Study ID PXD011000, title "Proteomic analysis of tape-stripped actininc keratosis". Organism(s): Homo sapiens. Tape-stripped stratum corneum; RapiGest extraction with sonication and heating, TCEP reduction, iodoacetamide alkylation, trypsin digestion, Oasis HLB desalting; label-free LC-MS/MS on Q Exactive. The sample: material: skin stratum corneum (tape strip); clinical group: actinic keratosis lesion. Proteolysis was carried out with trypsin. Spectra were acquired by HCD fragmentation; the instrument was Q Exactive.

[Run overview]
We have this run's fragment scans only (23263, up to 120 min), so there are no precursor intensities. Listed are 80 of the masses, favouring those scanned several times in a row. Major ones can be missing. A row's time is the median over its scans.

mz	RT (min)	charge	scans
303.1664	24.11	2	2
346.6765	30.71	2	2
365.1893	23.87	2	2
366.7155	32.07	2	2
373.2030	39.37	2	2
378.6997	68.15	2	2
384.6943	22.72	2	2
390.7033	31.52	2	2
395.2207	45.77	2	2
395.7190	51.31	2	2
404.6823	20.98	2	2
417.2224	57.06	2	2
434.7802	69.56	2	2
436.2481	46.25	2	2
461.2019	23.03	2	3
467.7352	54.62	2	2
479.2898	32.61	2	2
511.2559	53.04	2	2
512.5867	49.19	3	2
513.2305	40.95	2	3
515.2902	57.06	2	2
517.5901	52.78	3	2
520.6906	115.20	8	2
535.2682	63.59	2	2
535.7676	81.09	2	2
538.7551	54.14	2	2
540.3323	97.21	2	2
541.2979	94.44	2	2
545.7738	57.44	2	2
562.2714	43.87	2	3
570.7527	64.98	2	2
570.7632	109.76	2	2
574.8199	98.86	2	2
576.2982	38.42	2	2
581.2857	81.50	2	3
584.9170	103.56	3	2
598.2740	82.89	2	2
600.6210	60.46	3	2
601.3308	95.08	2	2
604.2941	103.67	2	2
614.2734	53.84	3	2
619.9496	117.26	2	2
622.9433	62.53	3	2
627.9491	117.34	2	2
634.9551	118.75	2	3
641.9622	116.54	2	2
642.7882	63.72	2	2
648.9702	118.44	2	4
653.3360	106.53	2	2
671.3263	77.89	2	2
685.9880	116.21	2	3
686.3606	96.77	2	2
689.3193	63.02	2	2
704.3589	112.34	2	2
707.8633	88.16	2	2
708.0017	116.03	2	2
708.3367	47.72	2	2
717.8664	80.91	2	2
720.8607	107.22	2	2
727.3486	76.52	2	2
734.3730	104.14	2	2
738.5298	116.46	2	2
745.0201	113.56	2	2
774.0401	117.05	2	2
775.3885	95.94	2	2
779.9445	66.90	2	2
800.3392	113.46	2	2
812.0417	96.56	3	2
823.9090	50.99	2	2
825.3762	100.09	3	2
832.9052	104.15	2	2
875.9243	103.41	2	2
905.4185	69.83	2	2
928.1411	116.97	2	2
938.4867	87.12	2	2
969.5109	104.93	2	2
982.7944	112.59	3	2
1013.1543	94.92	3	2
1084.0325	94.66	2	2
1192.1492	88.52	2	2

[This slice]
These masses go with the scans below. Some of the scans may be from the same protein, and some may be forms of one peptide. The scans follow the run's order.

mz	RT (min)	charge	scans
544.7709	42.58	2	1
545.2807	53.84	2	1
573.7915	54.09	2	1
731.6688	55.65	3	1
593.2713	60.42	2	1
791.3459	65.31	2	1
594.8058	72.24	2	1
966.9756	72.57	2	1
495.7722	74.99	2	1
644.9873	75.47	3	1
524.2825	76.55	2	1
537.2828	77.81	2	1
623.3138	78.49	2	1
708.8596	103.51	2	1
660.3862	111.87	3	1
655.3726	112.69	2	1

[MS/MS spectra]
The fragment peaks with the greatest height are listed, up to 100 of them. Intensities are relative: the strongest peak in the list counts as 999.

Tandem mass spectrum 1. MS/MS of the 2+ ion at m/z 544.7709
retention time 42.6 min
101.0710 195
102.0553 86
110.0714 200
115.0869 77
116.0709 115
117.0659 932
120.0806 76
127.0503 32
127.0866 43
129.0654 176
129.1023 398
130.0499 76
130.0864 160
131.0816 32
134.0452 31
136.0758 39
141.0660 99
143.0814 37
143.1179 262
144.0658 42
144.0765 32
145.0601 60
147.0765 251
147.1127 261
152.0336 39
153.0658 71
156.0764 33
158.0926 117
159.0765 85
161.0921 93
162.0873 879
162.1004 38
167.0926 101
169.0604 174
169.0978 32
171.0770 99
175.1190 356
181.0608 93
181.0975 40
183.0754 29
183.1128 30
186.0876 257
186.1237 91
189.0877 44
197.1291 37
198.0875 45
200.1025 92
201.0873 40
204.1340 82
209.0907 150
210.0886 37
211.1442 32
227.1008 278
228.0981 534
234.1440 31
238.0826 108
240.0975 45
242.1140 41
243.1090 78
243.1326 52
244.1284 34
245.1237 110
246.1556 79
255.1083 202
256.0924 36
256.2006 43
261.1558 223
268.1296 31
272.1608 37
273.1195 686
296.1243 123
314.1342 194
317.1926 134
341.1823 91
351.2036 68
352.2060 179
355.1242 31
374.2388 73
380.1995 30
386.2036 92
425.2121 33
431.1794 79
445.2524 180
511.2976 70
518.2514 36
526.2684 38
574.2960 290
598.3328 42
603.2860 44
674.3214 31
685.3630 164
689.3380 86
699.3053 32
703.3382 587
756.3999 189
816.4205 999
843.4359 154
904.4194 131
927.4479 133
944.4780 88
Fragment matches:
y1 +R: 175.1190
y2 +A: 246.1556
y3 +A: 317.1926
y4 +Q: 445.2524
y5 +E: 574.2960
y6 +E: 703.3382
y7 +L: 816.4205
y8 +Q: 944.4780
b1 +(+57.02)-S: 145.0601
b2 +Q: 273.1195
b3 +L: 386.2036
y1-NH3: 158.0926
y8-NH3: 927.4479
b2-H2O: 255.1083
b2-NH3: 256.0924
a1: 117.0659
a2: 245.1237
Q immonium: 101.0710
E immonium: 102.0553
Proposed sequence: (+57.02)-SQLEEQAAR 0.90
From: Keratin, type II cytoskeletal 80 (KRT80, Q6KB66) (or a close relative)

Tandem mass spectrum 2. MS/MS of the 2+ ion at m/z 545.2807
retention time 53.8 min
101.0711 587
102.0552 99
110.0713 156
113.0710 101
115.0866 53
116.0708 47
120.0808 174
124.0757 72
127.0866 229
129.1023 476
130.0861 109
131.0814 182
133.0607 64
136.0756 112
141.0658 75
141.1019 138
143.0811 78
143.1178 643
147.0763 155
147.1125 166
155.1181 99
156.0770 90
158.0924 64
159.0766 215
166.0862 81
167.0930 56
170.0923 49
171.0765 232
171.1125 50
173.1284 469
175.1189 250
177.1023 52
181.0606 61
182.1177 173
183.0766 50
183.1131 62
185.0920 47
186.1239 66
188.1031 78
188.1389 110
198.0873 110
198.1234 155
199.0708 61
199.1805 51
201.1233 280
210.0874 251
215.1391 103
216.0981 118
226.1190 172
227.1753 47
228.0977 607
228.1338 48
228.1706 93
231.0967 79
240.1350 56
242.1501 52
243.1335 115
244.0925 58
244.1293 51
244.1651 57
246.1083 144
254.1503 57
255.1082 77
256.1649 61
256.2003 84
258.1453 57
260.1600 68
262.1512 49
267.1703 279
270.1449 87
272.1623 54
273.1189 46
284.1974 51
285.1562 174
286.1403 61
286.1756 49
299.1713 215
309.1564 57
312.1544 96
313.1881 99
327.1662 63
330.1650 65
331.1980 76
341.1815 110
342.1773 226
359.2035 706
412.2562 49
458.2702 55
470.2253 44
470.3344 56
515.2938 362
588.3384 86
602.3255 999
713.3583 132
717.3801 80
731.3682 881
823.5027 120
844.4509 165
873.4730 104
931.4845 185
Fragment matches:
y1 +R: 175.1189
y2 +S: 262.1512
y3 +P: 359.2035
y4 +V: 458.2702
y5 +G: 515.2938
y6 +S: 602.3255
y8 +LE: 844.4509
y9 +S: 931.4845
b2 +AS: 159.0766
b3 +S: 246.1083
y1-NH3: 158.0924
y3-NH3: 342.1773
b2-H2O: 141.0658
b3-H2O: 228.0977
b4-H2O: 341.1815
b5-H2O: 470.2253
a2: 131.0814
internal SGV-H2O: 226.1190
internal SGV: 244.1293
internal GVP: 254.1503
internal SLE-H2O: 312.1544
internal SLE: 330.1650
E immonium: 102.0552
Proposed sequence: ASSLESGVPSR 0.99
From: Immunoglobulin kappa light chain (P0DOX7) (or a close relative)

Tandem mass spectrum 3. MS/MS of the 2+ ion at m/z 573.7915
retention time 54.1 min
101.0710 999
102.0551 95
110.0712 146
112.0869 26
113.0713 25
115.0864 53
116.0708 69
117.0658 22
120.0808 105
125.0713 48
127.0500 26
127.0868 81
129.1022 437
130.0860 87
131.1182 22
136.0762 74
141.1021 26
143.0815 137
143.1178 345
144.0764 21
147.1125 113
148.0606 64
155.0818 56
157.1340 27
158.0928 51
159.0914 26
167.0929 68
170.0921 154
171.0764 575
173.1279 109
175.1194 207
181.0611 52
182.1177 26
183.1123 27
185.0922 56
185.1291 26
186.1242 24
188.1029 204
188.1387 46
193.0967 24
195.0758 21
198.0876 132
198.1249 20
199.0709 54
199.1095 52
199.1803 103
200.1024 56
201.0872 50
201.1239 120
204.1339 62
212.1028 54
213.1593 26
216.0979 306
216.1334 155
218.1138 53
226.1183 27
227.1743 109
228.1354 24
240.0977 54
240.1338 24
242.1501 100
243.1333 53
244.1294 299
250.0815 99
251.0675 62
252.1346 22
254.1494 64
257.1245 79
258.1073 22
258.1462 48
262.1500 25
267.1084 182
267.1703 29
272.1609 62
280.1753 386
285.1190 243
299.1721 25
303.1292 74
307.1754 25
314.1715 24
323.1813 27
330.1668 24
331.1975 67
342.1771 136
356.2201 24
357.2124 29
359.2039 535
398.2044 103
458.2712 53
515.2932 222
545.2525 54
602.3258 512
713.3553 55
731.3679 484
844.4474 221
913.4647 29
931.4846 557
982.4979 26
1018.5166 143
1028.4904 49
Compared with scan 2, the neutral mass is about 57.02 Da heavier. Shared peaks include that scan's y1, y2, y3, y4, y5, y6, y8 and y9. Moved by the same mass: that scan's b2 to 216.0979, b3 to 303.1292.
Fragment matches:
y1 +R: 175.1194
y2 +S: 262.1500
y3 +P: 359.2039
y4 +V: 458.2712
y5 +G: 515.2932
y6 +S: 602.3258
y7 +E: 731.3679
y8 +L: 844.4474
y9 +S: 931.4846
y10 +S: 1018.5166
b2 +(+57.02)-AS: 216.0979
b3 +S: 303.1292
b5 +LE: 545.2525
y1-NH3: 158.0928
y3-NH3: 342.1771
y7-H2O: 713.3553
y9-H2O: 913.4647
b2-H2O: 198.0876
b3-H2O: 285.1190
b4-H2O: 398.2044
a1: 101.0710
a2: 188.1029
internal SL-CO: 173.1279
internal SL-H2O: 183.1123
internal PS: 185.0922
internal SL: 201.1239
internal SGV-H2O: 226.1183
internal LE: 243.1333
internal SGV: 244.1294
internal GVP: 254.1494
internal SLE: 330.1668
E immonium: 102.0551
R-NH3 immonium: 112.0869
Proposed sequence: (+57.02)-ASSLESGVPSR 0.85
From: Immunoglobulin kappa light chain (P0DOX7) (or a close relative)

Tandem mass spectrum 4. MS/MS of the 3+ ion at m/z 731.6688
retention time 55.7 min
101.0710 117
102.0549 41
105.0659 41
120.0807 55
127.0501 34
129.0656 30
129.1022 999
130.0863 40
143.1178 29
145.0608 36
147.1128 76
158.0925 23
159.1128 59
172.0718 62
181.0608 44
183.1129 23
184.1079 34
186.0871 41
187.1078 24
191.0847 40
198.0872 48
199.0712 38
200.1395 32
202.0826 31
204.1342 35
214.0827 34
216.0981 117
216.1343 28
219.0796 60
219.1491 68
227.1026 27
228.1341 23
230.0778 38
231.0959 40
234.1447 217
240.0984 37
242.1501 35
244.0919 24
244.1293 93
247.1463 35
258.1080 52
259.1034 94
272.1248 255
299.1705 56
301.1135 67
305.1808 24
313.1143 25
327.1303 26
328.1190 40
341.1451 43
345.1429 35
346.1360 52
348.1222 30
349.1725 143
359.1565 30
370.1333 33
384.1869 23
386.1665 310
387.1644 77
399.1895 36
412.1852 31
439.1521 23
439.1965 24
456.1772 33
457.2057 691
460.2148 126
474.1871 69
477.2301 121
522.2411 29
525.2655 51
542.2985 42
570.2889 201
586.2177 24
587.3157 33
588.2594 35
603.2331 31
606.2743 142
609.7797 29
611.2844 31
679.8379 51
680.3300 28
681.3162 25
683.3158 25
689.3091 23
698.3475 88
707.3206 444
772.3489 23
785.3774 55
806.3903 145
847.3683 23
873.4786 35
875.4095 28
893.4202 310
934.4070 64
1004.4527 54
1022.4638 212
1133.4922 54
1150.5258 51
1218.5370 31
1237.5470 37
Fragment matches:
y1 +K: 147.1128
y2 +S: 234.1447
y3 +D: 349.1725
y4 +Q: 477.2301
y5 +E: 606.2743
y6 +T: 707.3206
y7 +V: 806.3903
y8 +S: 893.4202
y9 +E: 1022.4638
y10 +Q: 1150.5258
y11 +S: 1237.5470
b2 +(+57.02)-VD: 272.1248
b3 +N: 386.1665
b4 +A: 457.2057
b5 +L: 570.2889
b6 +Q: 698.3475
b7 +S: 785.3774
y1-NH3: 130.0863
y2-H2O: 216.1343
y5-H2O: 588.2594
y6-H2O: 689.3091
y8-H2O: 875.4095
y9-H2O: 1004.4527
y10-NH3: 1133.4922
b4-H2O: 439.1965
b6-H2O: 680.3300
b6-NH3: 681.3162
a1: 129.1022
a2: 244.1293
internal SG-H2O: 127.0501
internal SG: 145.0608
internal NA-CO: 158.0925
internal SV-CO: 159.1128
internal GN: 172.0718
internal NA: 186.0871
internal SV: 187.1078
internal QS-H2O: 198.0872
internal NS: 202.0826
internal QS: 216.0981
internal DN: 230.0778
internal TE: 231.0959
internal QE-H2O: 240.0984
internal LQ: 242.1501
internal QD: 244.0919
internal QE: 258.1080
internal SGN: 259.1034
internal NAL: 299.1705
internal DNA: 301.1135
internal SQE-H2O: 327.1303
internal TEQ-H2O: 341.1451
internal SQE: 345.1429
internal SGNS: 346.1360
internal TEQ: 359.1565
internal QSGN: 387.1644
Q immonium: 101.0710
E immonium: 102.0549
Proposed sequence: (+57.02)-VDNALQSGNSQESVTEQDSK 0.75
From: Immunoglobulin kappa light chain (P0DOX7) (or a close relative), if the peptide is right

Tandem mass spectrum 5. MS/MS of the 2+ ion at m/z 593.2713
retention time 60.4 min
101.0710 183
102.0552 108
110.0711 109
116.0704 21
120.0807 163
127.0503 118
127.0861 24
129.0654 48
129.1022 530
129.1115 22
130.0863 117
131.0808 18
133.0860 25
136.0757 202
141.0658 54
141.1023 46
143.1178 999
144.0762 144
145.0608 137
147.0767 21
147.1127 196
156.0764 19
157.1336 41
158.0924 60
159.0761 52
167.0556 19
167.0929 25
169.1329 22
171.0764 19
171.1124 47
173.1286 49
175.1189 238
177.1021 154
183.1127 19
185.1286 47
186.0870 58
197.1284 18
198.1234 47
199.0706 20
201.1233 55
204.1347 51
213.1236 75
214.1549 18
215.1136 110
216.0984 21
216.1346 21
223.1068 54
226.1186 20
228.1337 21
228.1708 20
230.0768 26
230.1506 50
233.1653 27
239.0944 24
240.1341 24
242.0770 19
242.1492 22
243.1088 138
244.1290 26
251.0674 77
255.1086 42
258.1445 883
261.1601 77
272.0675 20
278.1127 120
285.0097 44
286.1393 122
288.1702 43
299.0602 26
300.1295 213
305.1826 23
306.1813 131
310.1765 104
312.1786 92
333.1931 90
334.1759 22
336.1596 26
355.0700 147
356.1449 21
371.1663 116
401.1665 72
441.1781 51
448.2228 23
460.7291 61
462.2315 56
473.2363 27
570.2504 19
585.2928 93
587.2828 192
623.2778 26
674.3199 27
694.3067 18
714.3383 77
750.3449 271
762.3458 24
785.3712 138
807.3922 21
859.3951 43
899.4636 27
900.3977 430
Fragment matches:
y1 +R: 175.1189
y2 +H: 312.1786
y4 +C(+57.02)L: 585.2928
y5 +E: 714.3383
y6 +A: 785.3712
y7 +D: 900.3977
b2 +(+57.02)-DL: 286.1393
b3 +D: 401.1665
y1-NH3: 158.0924
a1: 145.0608
a2: 258.1445
E immonium: 102.0552
H immonium: 110.0711
Proposed sequence: (+57.02)-DLDAEC(+57.02)LHR 0.45 / D(+57.02)LDAEC(+57.02)LHR 0.15
Same sequence; the site is what is uncertain.
From: Keratin, type II cytoskeletal 80 (KRT80, Q6KB66) (or a close relative), if the peptide is right

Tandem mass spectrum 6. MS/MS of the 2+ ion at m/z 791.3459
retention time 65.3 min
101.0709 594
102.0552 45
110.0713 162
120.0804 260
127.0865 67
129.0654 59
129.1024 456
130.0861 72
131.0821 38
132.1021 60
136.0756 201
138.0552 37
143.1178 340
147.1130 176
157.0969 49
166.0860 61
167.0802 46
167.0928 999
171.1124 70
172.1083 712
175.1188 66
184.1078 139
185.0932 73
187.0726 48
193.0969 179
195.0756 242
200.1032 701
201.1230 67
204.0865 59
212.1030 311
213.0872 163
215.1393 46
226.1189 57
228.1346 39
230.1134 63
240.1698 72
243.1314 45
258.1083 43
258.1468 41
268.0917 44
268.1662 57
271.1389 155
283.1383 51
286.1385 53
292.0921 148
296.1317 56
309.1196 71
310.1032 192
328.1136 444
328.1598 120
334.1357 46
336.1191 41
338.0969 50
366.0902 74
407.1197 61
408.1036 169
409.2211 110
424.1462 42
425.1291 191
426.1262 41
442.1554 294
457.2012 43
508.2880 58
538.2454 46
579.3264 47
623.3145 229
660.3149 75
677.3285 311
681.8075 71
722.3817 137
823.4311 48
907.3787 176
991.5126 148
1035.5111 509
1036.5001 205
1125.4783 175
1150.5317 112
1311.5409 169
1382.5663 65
Fragment matches:
y1 +K: 147.1130
y6: 677.3285
y8 +DD: 907.3787
y10 +FA: 1125.4783
y12 +GE: 1311.5409
y13 +A: 1382.5663
b1 +(+57.02)-A: 129.0654
b2 +A: 200.1032
b3 +A: 271.1389
b4 +G: 328.1598
b5 +E: 457.2012
y1-H2O: 129.1024
y1-NH3: 130.0861
y6-NH3: 660.3149
a1: 101.0709
a2: 172.1083
internal AGE: 258.1083
internal DDP: 328.1136
internal GEF: 334.1357
E immonium: 102.0552
F immonium: 120.0804
Proposed sequence: (+57.02)-AAAGEFADDPC(+57.02)SSVK 0.85
From: Catenin alpha-1 (CTNNA1, P35221)

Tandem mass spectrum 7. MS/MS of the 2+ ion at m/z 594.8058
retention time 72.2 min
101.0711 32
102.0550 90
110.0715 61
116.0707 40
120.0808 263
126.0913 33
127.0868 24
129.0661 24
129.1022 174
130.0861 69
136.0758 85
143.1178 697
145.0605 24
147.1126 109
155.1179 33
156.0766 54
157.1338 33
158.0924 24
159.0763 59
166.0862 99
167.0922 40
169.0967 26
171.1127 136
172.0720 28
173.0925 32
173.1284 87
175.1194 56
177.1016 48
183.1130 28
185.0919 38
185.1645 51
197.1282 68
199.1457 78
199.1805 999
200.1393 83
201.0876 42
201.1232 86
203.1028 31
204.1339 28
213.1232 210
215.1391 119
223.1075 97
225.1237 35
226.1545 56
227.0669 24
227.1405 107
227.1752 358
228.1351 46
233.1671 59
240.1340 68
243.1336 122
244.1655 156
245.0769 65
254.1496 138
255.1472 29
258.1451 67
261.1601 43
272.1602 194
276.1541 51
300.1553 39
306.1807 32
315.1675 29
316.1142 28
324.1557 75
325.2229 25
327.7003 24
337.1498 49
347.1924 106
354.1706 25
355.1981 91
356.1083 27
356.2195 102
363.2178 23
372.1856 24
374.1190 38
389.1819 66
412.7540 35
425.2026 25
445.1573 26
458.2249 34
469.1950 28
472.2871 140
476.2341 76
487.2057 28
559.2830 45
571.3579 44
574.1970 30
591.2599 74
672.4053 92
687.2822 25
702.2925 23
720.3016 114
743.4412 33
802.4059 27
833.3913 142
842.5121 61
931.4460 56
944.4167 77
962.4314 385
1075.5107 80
Fragment matches:
y1 +K: 147.1126
y2 +E: 276.1541
y3 +A: 347.1924
y4 +E: 476.2341
y5 +D: 591.2599
y6 +E: 720.3016
y7 +I: 833.3913
y8 +E: 962.4314
y9 +I: 1075.5107
b2 +II: 227.1752
b3 +E: 356.2195
y1-H2O: 129.1022
y1-NH3: 130.0861
y2-H2O: 258.1451
y4-H2O: 458.2249
y6-H2O: 702.2925
y8-H2O: 944.4167
a2: 199.1805
internal DEA: 316.1142
internal EDE-H2O: 356.1083
internal EDE: 374.1190
internal EDEA: 445.1573
internal EIED: 487.2057
E immonium: 102.0550
Proposed sequence: IIEIEDEAEK 0.99
From: Tripartite motif-containing protein 29 (TRIM29, Q14134)

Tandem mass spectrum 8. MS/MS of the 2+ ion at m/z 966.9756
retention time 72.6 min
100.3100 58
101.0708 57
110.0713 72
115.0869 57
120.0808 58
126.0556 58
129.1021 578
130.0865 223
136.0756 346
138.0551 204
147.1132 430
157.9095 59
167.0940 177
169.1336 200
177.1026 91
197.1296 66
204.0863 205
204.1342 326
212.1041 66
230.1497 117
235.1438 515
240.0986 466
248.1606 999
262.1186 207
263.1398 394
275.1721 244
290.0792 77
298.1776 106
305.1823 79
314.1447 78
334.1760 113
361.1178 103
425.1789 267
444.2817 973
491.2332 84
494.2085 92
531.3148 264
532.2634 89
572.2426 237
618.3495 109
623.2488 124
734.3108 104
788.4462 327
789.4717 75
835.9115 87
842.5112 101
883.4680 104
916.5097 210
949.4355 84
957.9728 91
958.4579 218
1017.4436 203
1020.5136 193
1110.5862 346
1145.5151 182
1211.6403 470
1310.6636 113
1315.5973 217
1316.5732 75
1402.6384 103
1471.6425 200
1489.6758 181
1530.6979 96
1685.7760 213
Fragment matches:
y1 +K: 147.1132
y2 +T: 248.1606
y4 +PV: 444.2817
y5 +S: 531.3148
y6 +S: 618.3495
y8 +GL: 788.4462
y9 +Q: 916.5097
y10 +H(+57.02): 1110.5862
y11 +T: 1211.6403
y15++: 835.9115
b2 +VY: 263.1398
b3 +A: 334.1760
b4 +C(+57.02): 494.2085
b5 +E: 623.2488
b8 +VTH(+57.02): 1017.4436
b9 +Q: 1145.5151
b11 +GL: 1315.5973
b12 +S: 1402.6384
b13 +S: 1489.6758
b15 +PV: 1685.7760
y1-H2O: 129.1021
y1-NH3: 130.0865
y2-H2O: 230.1497
b13-H2O: 1471.6425
a2: 235.1438
parent-H2O++: 957.9728
parent-NH3++: 958.4579
internal PV-CO: 169.1336
internal PV: 197.1296
internal C(+57.02)E: 290.0792
internal PVT: 298.1776
internal AC(+57.02)E: 361.1178
Q immonium: 101.0708
H immonium: 110.0713
Y immonium: 136.0756
Proposed sequence: VYAC(+57.02)EVTH(+57.02)QGLSSPVTK 0.90
From: Immunoglobulin kappa light chain (P0DOX7) (or a close relative)

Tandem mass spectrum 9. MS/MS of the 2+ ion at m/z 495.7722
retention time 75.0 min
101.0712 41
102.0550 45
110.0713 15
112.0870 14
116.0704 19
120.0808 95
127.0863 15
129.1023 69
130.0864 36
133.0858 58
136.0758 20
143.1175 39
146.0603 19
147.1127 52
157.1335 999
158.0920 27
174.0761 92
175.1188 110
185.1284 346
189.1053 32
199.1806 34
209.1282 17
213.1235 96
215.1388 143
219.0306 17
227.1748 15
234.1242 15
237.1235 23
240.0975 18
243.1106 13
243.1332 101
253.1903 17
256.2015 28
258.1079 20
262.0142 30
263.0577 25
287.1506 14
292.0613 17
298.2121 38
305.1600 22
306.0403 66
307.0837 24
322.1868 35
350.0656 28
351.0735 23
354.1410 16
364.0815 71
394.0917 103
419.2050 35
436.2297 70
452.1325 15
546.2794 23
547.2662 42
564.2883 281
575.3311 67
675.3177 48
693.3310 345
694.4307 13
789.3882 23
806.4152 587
Fragment matches:
y1 +R: 175.1188
y2 +F: 322.1868
y3 +N: 436.2297
y4 +Q: 564.2883
y5 +E: 693.3310
y6 +L: 806.4152
b2 +AI: 185.1284
b3 +L: 298.2121
y1-NH3: 158.0920
y2-NH3: 305.1600
y3-NH3: 419.2050
y4-H2O: 546.2794
y4-NH3: 547.2662
y5-H2O: 675.3177
y6-NH3: 789.3882
a2: 157.1335
internal IL-CO: 199.1806
internal LE-CO: 215.1388
internal IL: 227.1748
internal EQ-H2O: 240.0975
internal QN: 243.1106
internal LE: 243.1332
internal EQ: 258.1079
Q immonium: 101.0712
E immonium: 102.0550
R-NH3 immonium: 112.0870
F immonium: 120.0808
Proposed sequence: AILEQNFR 0.99
From: Tripartite motif-containing protein 29 (TRIM29, Q14134)

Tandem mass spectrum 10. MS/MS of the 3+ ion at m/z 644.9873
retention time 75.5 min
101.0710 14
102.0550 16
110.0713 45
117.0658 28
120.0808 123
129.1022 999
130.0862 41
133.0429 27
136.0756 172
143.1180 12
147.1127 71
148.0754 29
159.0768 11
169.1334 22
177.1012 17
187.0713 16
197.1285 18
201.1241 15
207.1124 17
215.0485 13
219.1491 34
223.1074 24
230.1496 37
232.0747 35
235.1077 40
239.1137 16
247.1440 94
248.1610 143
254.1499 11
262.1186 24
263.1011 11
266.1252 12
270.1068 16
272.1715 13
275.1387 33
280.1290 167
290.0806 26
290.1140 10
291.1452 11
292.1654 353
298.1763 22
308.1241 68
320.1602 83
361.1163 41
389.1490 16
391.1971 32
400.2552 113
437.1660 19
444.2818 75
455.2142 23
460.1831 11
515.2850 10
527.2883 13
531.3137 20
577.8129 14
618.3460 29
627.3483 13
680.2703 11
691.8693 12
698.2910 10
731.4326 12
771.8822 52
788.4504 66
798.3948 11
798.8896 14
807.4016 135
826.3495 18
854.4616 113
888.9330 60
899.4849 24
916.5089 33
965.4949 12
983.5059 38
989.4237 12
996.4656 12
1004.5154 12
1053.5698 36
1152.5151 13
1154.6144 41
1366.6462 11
The same neutral mass as scan 8, in a different charge state, but 3 min later. A modification may sit on another residue here, which would move the fragments between the two sites. Shared peaks include scan 8's y1, y2, y4, y5, y6, y8 and y9.
Fragment matches:
y1 +K: 147.1127
y2 +T: 248.1610
y4 +PV: 444.2818
y5 +S: 531.3137
y6 +S: 618.3460
y7 +L: 731.4326
y8 +G: 788.4504
y9 +Q: 916.5089
y10 +H: 1053.5698
y10++: 527.2883
y11 +T: 1154.6144
y11++: 577.8129
y12++ +V: 627.3483
y13++ +E: 691.8693
y14++ +C(+57.02): 771.8822
y15++ +A: 807.4016
y16++ +Y: 888.9330
b2 +(+57.02)-VY: 320.1602
b3 +A: 391.1971
b5 +C(+57.02)E: 680.2703
y1-NH3: 130.0862
y2-H2O: 230.1496
y9-NH3: 899.4849
y15-H2O++: 798.3948
y15-NH3++: 798.8896
a1: 129.1022
a2: 292.1654
internal PV-CO: 169.1334
internal PV: 197.1285
internal VT: 201.1241
internal YA-CO: 207.1124
internal AC(+57.02): 232.0747
internal YA: 235.1077
internal TH: 239.1137
internal HQ: 266.1252
internal C(+57.02)E: 290.0806
internal PVT: 298.1763
internal AC(+57.02)E: 361.1163
internal C(+57.02)EV: 389.1490
internal AC(+57.02)EV: 460.1831
Q immonium: 101.0710
E immonium: 102.0550
H immonium: 110.0713
C(cam) immonium: 133.0429
Y immonium: 136.0756
Proposed sequence: (+57.02)-VYAC(+57.02)EVTHQGLSSPVTK 0.85
From: Immunoglobulin kappa light chain (P0DOX7) (or a close relative)

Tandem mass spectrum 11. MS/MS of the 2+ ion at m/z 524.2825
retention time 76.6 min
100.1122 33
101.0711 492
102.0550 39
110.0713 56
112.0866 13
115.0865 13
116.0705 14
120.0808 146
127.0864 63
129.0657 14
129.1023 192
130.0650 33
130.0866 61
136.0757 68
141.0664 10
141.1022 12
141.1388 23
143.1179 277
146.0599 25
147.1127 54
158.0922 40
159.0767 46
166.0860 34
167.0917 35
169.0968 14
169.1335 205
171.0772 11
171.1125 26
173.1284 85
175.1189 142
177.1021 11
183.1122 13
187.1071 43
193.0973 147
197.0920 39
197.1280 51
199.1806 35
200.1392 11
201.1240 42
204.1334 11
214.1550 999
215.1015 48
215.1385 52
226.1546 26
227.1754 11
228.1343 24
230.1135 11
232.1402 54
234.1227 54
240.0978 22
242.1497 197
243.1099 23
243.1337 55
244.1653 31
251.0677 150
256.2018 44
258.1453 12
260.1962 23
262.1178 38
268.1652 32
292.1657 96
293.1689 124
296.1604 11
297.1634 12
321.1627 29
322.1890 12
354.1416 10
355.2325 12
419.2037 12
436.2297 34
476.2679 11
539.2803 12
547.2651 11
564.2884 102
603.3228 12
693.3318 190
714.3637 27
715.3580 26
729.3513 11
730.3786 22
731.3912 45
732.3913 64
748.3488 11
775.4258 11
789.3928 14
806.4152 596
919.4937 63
Against scan 9, this peptide measures about 57.02 Da heavier. The peaks in common include that scan's y1, y2, y3, y4, y5 and y6. Moved by the same mass: that scan's b2 to 242.1497, b3 to 355.2325.
Fragment matches:
y1 +R: 175.1189
y2 +F: 322.1890
y3 +N: 436.2297
y4 +Q: 564.2884
y5 +E: 693.3318
y6 +L: 806.4152
y7 +I: 919.4937
b1 +(+57.02)-A: 129.0657
b2 +I: 242.1497
b3 +L: 355.2325
y1-NH3: 158.0922
y3-NH3: 419.2037
y4-NH3: 547.2651
y6-NH3: 789.3928
a1: 101.0711
a2: 214.1550
internal IL-CO: 199.1806
internal LE-CO: 215.1385
internal IL: 227.1754
internal NF-CO: 234.1227
internal QN: 243.1099
internal LE: 243.1337
internal NF: 262.1178
E immonium: 102.0550
R-NH3 immonium: 112.0866
F immonium: 120.0808
Proposed sequence: (+57.02)-AILEQNFR 0.85
From: Tripartite motif-containing protein 29 (TRIM29, Q14134)

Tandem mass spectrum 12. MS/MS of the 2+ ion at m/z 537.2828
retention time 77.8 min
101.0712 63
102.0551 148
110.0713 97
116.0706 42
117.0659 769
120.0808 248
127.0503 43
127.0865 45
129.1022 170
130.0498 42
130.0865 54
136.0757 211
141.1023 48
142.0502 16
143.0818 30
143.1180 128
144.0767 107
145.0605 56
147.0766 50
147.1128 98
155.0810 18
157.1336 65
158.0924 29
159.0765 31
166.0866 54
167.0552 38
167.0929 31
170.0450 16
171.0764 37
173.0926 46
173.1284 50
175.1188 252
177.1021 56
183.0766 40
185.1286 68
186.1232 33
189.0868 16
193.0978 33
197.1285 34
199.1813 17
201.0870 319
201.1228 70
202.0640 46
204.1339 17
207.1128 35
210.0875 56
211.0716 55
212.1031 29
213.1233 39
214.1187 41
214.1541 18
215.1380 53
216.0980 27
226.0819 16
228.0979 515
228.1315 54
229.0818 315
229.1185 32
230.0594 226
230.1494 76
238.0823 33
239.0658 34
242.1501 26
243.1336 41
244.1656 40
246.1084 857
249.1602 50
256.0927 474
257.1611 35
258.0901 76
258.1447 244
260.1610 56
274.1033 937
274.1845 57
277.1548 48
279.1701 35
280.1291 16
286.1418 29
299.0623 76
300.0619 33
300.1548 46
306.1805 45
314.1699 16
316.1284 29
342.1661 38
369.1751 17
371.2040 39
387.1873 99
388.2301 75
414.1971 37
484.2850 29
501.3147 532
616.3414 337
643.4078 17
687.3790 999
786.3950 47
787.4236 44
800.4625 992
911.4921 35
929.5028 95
Fragment matches:
y1 +R: 175.1188
y2 +V: 274.1845
y3 +N: 388.2301
y4 +L: 501.3147
y5 +D: 616.3414
y6 +A: 687.3790
y7 +I: 800.4625
y8 +E: 929.5028
b1 +(+57.02)-S: 145.0605
b2 +E: 274.1033
b3 +I: 387.1873
y1-NH3: 158.0924
y2-NH3: 257.1611
y3-NH3: 371.2040
y4-NH3: 484.2850
y8-H2O: 911.4921
b2-H2O: 256.0927
b3-H2O: 369.1751
a1: 117.0659
a2: 246.1084
internal IA-CO: 157.1336
internal IA: 185.1286
internal NV-CO: 186.1232
internal DL-CO: 201.1228
internal NV: 214.1187
internal EI-CO: 215.1380
internal DL: 229.1185
internal EI: 243.1336
internal IAD: 300.1548
internal EIA: 314.1699
internal ADLN: 414.1971
E immonium: 102.0551
Proposed sequence: (+57.02)-SEIADLNVR 0.90
From: Keratin, type II cytoskeletal 80 (KRT80, Q6KB66) (or a close relative)

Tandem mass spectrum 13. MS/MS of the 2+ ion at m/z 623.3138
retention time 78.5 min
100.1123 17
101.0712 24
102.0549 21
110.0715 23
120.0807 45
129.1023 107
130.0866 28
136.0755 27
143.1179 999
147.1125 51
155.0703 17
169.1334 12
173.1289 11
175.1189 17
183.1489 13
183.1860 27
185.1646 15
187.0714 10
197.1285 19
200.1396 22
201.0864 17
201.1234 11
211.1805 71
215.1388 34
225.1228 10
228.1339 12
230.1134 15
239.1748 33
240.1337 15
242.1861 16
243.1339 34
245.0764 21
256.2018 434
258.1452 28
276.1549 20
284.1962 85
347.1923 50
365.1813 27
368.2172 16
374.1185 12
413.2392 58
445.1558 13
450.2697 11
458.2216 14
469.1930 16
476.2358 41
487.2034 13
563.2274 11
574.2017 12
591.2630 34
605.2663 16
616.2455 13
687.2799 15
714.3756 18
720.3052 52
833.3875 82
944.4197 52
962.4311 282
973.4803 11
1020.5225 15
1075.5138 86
Compared with scan 7, the neutral mass is about 57.02 Da heavier. Recurring here: scan 7's y2, y3, y4, y5, y6, y7, y8 and y9. Shifted by that mass: scan 7's b2 to 284.1962, b3 to 413.2392.
Fragment matches:
y1 +K: 147.1125
y2 +E: 276.1549
y3 +A: 347.1923
y4 +E: 476.2358
y5 +D: 591.2630
y6 +E: 720.3052
y7 +I: 833.3875
y8 +E: 962.4311
y9 +I: 1075.5138
b2 +(+57.02)-II: 284.1962
b3 +E: 413.2392
y1-H2O: 129.1023
y1-NH3: 130.0866
y2-H2O: 258.1452
y4-H2O: 458.2216
y8-H2O: 944.4197
a1: 143.1179
a2: 256.2018
internal EA: 201.0864
internal IE-CO: 215.1388
internal IE-H2O: 225.1228
internal IE: 243.1339
internal ED: 245.0764
internal EDE: 374.1185
internal EDEA: 445.1558
internal EIED: 487.2034
E immonium: 102.0549
Proposed sequence: (+57.02)-IIEIEDEAEK 0.85
From: Tripartite motif-containing protein 29 (TRIM29, Q14134)

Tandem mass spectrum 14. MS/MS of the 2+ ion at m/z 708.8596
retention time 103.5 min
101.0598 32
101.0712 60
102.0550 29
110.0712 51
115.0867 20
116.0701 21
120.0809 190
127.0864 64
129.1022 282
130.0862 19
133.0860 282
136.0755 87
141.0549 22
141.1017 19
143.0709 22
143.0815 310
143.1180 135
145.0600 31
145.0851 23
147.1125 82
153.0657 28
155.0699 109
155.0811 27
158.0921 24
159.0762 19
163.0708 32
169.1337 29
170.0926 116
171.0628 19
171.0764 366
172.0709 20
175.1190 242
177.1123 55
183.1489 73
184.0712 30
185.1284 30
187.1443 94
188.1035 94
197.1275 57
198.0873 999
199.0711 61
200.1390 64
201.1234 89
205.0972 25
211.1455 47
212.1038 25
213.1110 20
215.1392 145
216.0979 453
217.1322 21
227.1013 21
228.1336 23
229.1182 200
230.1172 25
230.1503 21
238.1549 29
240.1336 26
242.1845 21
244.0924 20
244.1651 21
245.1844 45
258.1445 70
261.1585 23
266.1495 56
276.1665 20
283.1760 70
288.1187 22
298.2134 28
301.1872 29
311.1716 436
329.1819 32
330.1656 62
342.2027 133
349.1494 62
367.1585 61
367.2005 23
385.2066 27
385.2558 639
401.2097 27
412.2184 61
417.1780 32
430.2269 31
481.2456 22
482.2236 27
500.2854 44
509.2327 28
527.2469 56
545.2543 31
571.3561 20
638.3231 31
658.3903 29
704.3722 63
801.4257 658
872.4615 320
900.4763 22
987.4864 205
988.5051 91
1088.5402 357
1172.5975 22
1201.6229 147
Fragment matches:
y1 +R: 175.1190
y3 +PL: 385.2558
y4 +D: 500.2854
y6 +GF: 704.3722
y7 +P: 801.4257
y8 +A: 872.4615
y9 +D: 987.4864
y10 +T: 1088.5402
y11 +I: 1201.6229
b2 +(+57.02)-GT: 216.0979
b3 +I: 329.1819
b4 +T: 430.2269
b5 +D: 545.2543
y1-NH3: 158.0921
b2-H2O: 198.0873
b3-H2O: 311.1716
b4-H2O: 412.2184
b5-H2O: 527.2469
a2: 188.1035
a3: 301.1872
internal PG-CO: 127.0864
internal PG: 155.0811
internal PL-CO: 183.1489
internal TI-CO: 187.1443
internal TI-H2O: 197.1275
internal GF: 205.0972
internal PL: 211.1455
internal TI: 215.1392
internal TDA: 288.1187
internal ITD: 330.1656
internal PGFD: 417.1780
F immonium: 120.0809
Proposed sequence: (+57.02)-GTITDAPGFDPLR 0.70
From: Annexin A11 (ANXA11, P50995), if the peptide is right

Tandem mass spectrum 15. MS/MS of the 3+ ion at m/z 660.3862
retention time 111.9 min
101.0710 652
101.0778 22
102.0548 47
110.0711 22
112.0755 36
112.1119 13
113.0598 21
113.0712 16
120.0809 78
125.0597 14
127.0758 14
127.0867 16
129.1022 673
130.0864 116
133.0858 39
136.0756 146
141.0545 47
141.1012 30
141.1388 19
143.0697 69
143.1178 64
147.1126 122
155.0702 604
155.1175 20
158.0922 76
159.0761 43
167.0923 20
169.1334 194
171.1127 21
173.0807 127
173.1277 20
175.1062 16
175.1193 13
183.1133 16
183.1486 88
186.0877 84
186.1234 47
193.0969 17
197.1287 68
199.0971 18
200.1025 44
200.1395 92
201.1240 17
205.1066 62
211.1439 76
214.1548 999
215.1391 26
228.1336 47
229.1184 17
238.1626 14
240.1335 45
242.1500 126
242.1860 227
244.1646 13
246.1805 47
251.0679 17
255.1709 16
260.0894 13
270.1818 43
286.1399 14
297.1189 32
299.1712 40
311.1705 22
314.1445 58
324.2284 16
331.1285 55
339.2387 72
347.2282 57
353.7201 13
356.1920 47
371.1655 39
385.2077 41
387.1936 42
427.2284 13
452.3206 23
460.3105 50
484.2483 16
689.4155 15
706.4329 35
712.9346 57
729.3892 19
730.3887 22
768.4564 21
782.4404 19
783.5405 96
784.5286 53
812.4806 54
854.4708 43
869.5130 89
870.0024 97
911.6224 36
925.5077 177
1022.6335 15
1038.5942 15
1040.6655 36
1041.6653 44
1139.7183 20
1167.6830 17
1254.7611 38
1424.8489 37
Fragment matches:
y1 +K: 147.1126
y2 +V: 246.1805
y3 +T: 347.2282
y4 +L: 460.3105
y7 +PLI: 783.5405
y8 +K: 911.6224
y9 +E: 1040.6655
y10 +V: 1139.7183
y11 +D: 1254.7611
y13 +GL: 1424.8489
y13++: 712.9346
y15++ +AQ: 812.4806
y16++ +N: 869.5130
b2 +(+57.02)-AL: 242.1500
b3 +N: 356.1920
b4 +A: 427.2284
y1-H2O: 129.1022
y1-NH3: 130.0864
y14-NH3++: 768.4564
a1: 101.0710
a2: 214.1548
internal GLD: 286.1399
internal LNA: 299.1712
internal NAQ: 314.1445
internal PLI: 324.2284
internal KPL: 339.2387
internal NAQG: 371.1655
internal GLDV: 385.2077
internal KPLI: 452.3206
E immonium: 102.0548
y9 iso1: 1041.6653
Proposed sequence: (+57.02)-ALNAQGLDVEKPLILTVK 0.70
From: Desmoglein-3 (DSG3, P32926), if the peptide is right

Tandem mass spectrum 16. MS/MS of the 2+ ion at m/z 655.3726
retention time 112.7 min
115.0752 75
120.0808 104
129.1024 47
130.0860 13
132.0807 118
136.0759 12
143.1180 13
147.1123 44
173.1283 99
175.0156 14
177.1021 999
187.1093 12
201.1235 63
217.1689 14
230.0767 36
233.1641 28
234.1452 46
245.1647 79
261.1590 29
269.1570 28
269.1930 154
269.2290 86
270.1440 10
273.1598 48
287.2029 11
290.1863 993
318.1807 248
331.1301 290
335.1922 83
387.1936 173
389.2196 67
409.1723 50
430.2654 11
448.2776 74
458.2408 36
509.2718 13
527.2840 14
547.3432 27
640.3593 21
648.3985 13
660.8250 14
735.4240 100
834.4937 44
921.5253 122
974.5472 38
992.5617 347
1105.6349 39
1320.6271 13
Fragment matches:
y1 +K: 147.1123
y2 +S: 234.1452
y3 +T: 335.1922
y4 +L: 448.2776
y5 +V: 547.3432
y6 +T: 648.3985
y7 +S: 735.4240
y8 +V: 834.4937
y9 +S: 921.5253
y10 +A: 992.5617
y11 +L: 1105.6349
b2 +(+57.02)-FL: 318.1807
b3 +A: 389.2196
y1-H2O: 129.1024
y1-NH3: 130.0860
y4-H2O: 430.2654
y10-H2O: 974.5472
b4-H2O: 458.2408
a1: 177.1021
a2: 290.1863
internal TV-CO: 173.1283
internal SV: 187.1093
internal TV: 201.1235
F immonium: 120.0808
Proposed sequence: (+57.02)-FLASVSTVLTSK 0.85
From: Hemoglobin subunit alpha (HBA1, P69905) (or a close relative)

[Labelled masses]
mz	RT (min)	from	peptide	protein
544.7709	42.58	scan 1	(+57.02)-SQLEEQAAR	KRT80 (or a close relative)
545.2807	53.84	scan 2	ASSLESGVPSR	Immunoglobulin kappa light chain (P0DOX7) (or a close relative)
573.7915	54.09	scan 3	(+57.02)-ASSLESGVPSR	Immunoglobulin kappa light chain (P0DOX7) (or a close relative)
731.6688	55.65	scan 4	(+57.02)-VDNALQSGNSQESVTEQDSK (uncertain)	Immunoglobulin kappa light chain (P0DOX7) (or a close relative), if the peptide is right
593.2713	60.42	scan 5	(+57.02)-DLDAEC(+57.02)LHR (only a guess)	KRT80 (or a close relative), if the peptide is right
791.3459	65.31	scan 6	(+57.02)-AAAGEFADDPC(+57.02)SSVK	CTNNA1
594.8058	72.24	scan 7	IIEIEDEAEK	TRIM29
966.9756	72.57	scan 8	VYAC(+57.02)EVTH(+57.02)QGLSSPVTK	Immunoglobulin kappa light chain (P0DOX7) (or a close relative)
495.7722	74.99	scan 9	AILEQNFR	TRIM29
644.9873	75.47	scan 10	(+57.02)-VYAC(+57.02)EVTHQGLSSPVTK	Immunoglobulin kappa light chain (P0DOX7) (or a close relative)
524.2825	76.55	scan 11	(+57.02)-AILEQNFR	TRIM29
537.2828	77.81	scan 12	(+57.02)-SEIADLNVR	KRT80 (or a close relative)
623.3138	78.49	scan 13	(+57.02)-IIEIEDEAEK	TRIM29
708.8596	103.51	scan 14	(+57.02)-GTITDAPGFDPLR (uncertain)	ANXA11, if the peptide is right
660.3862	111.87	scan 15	(+57.02)-ALNAQGLDVEKPLILTVK (uncertain)	DSG3, if the peptide is right
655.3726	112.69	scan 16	(+57.02)-FLASVSTVLTSK	HBA1 (or a close relative)

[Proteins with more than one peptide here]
- Scans 1 and 12: 2 peptides of Keratin, type II cytoskeletal 80 (KRT80, Q6KB66). These scans cover residues 276-284 and 297-305 of its 452 residues. Scan 5 may belong here too.
- Scans 2, 3, 8 and 10: 2 peptides of Immunoglobulin kappa light chain (P0DOX7). These scans cover residues 51-61 and 191-207 of its 214 residues. Each could also come from a close relative. Scan 4 may belong here too.
- Scans 7, 9, 11 and 13: 2 peptides of Tripartite motif-containing protein 29 (TRIM29, Q14134). These scans cover residues 282-291 and 308-315 of its 588 residues.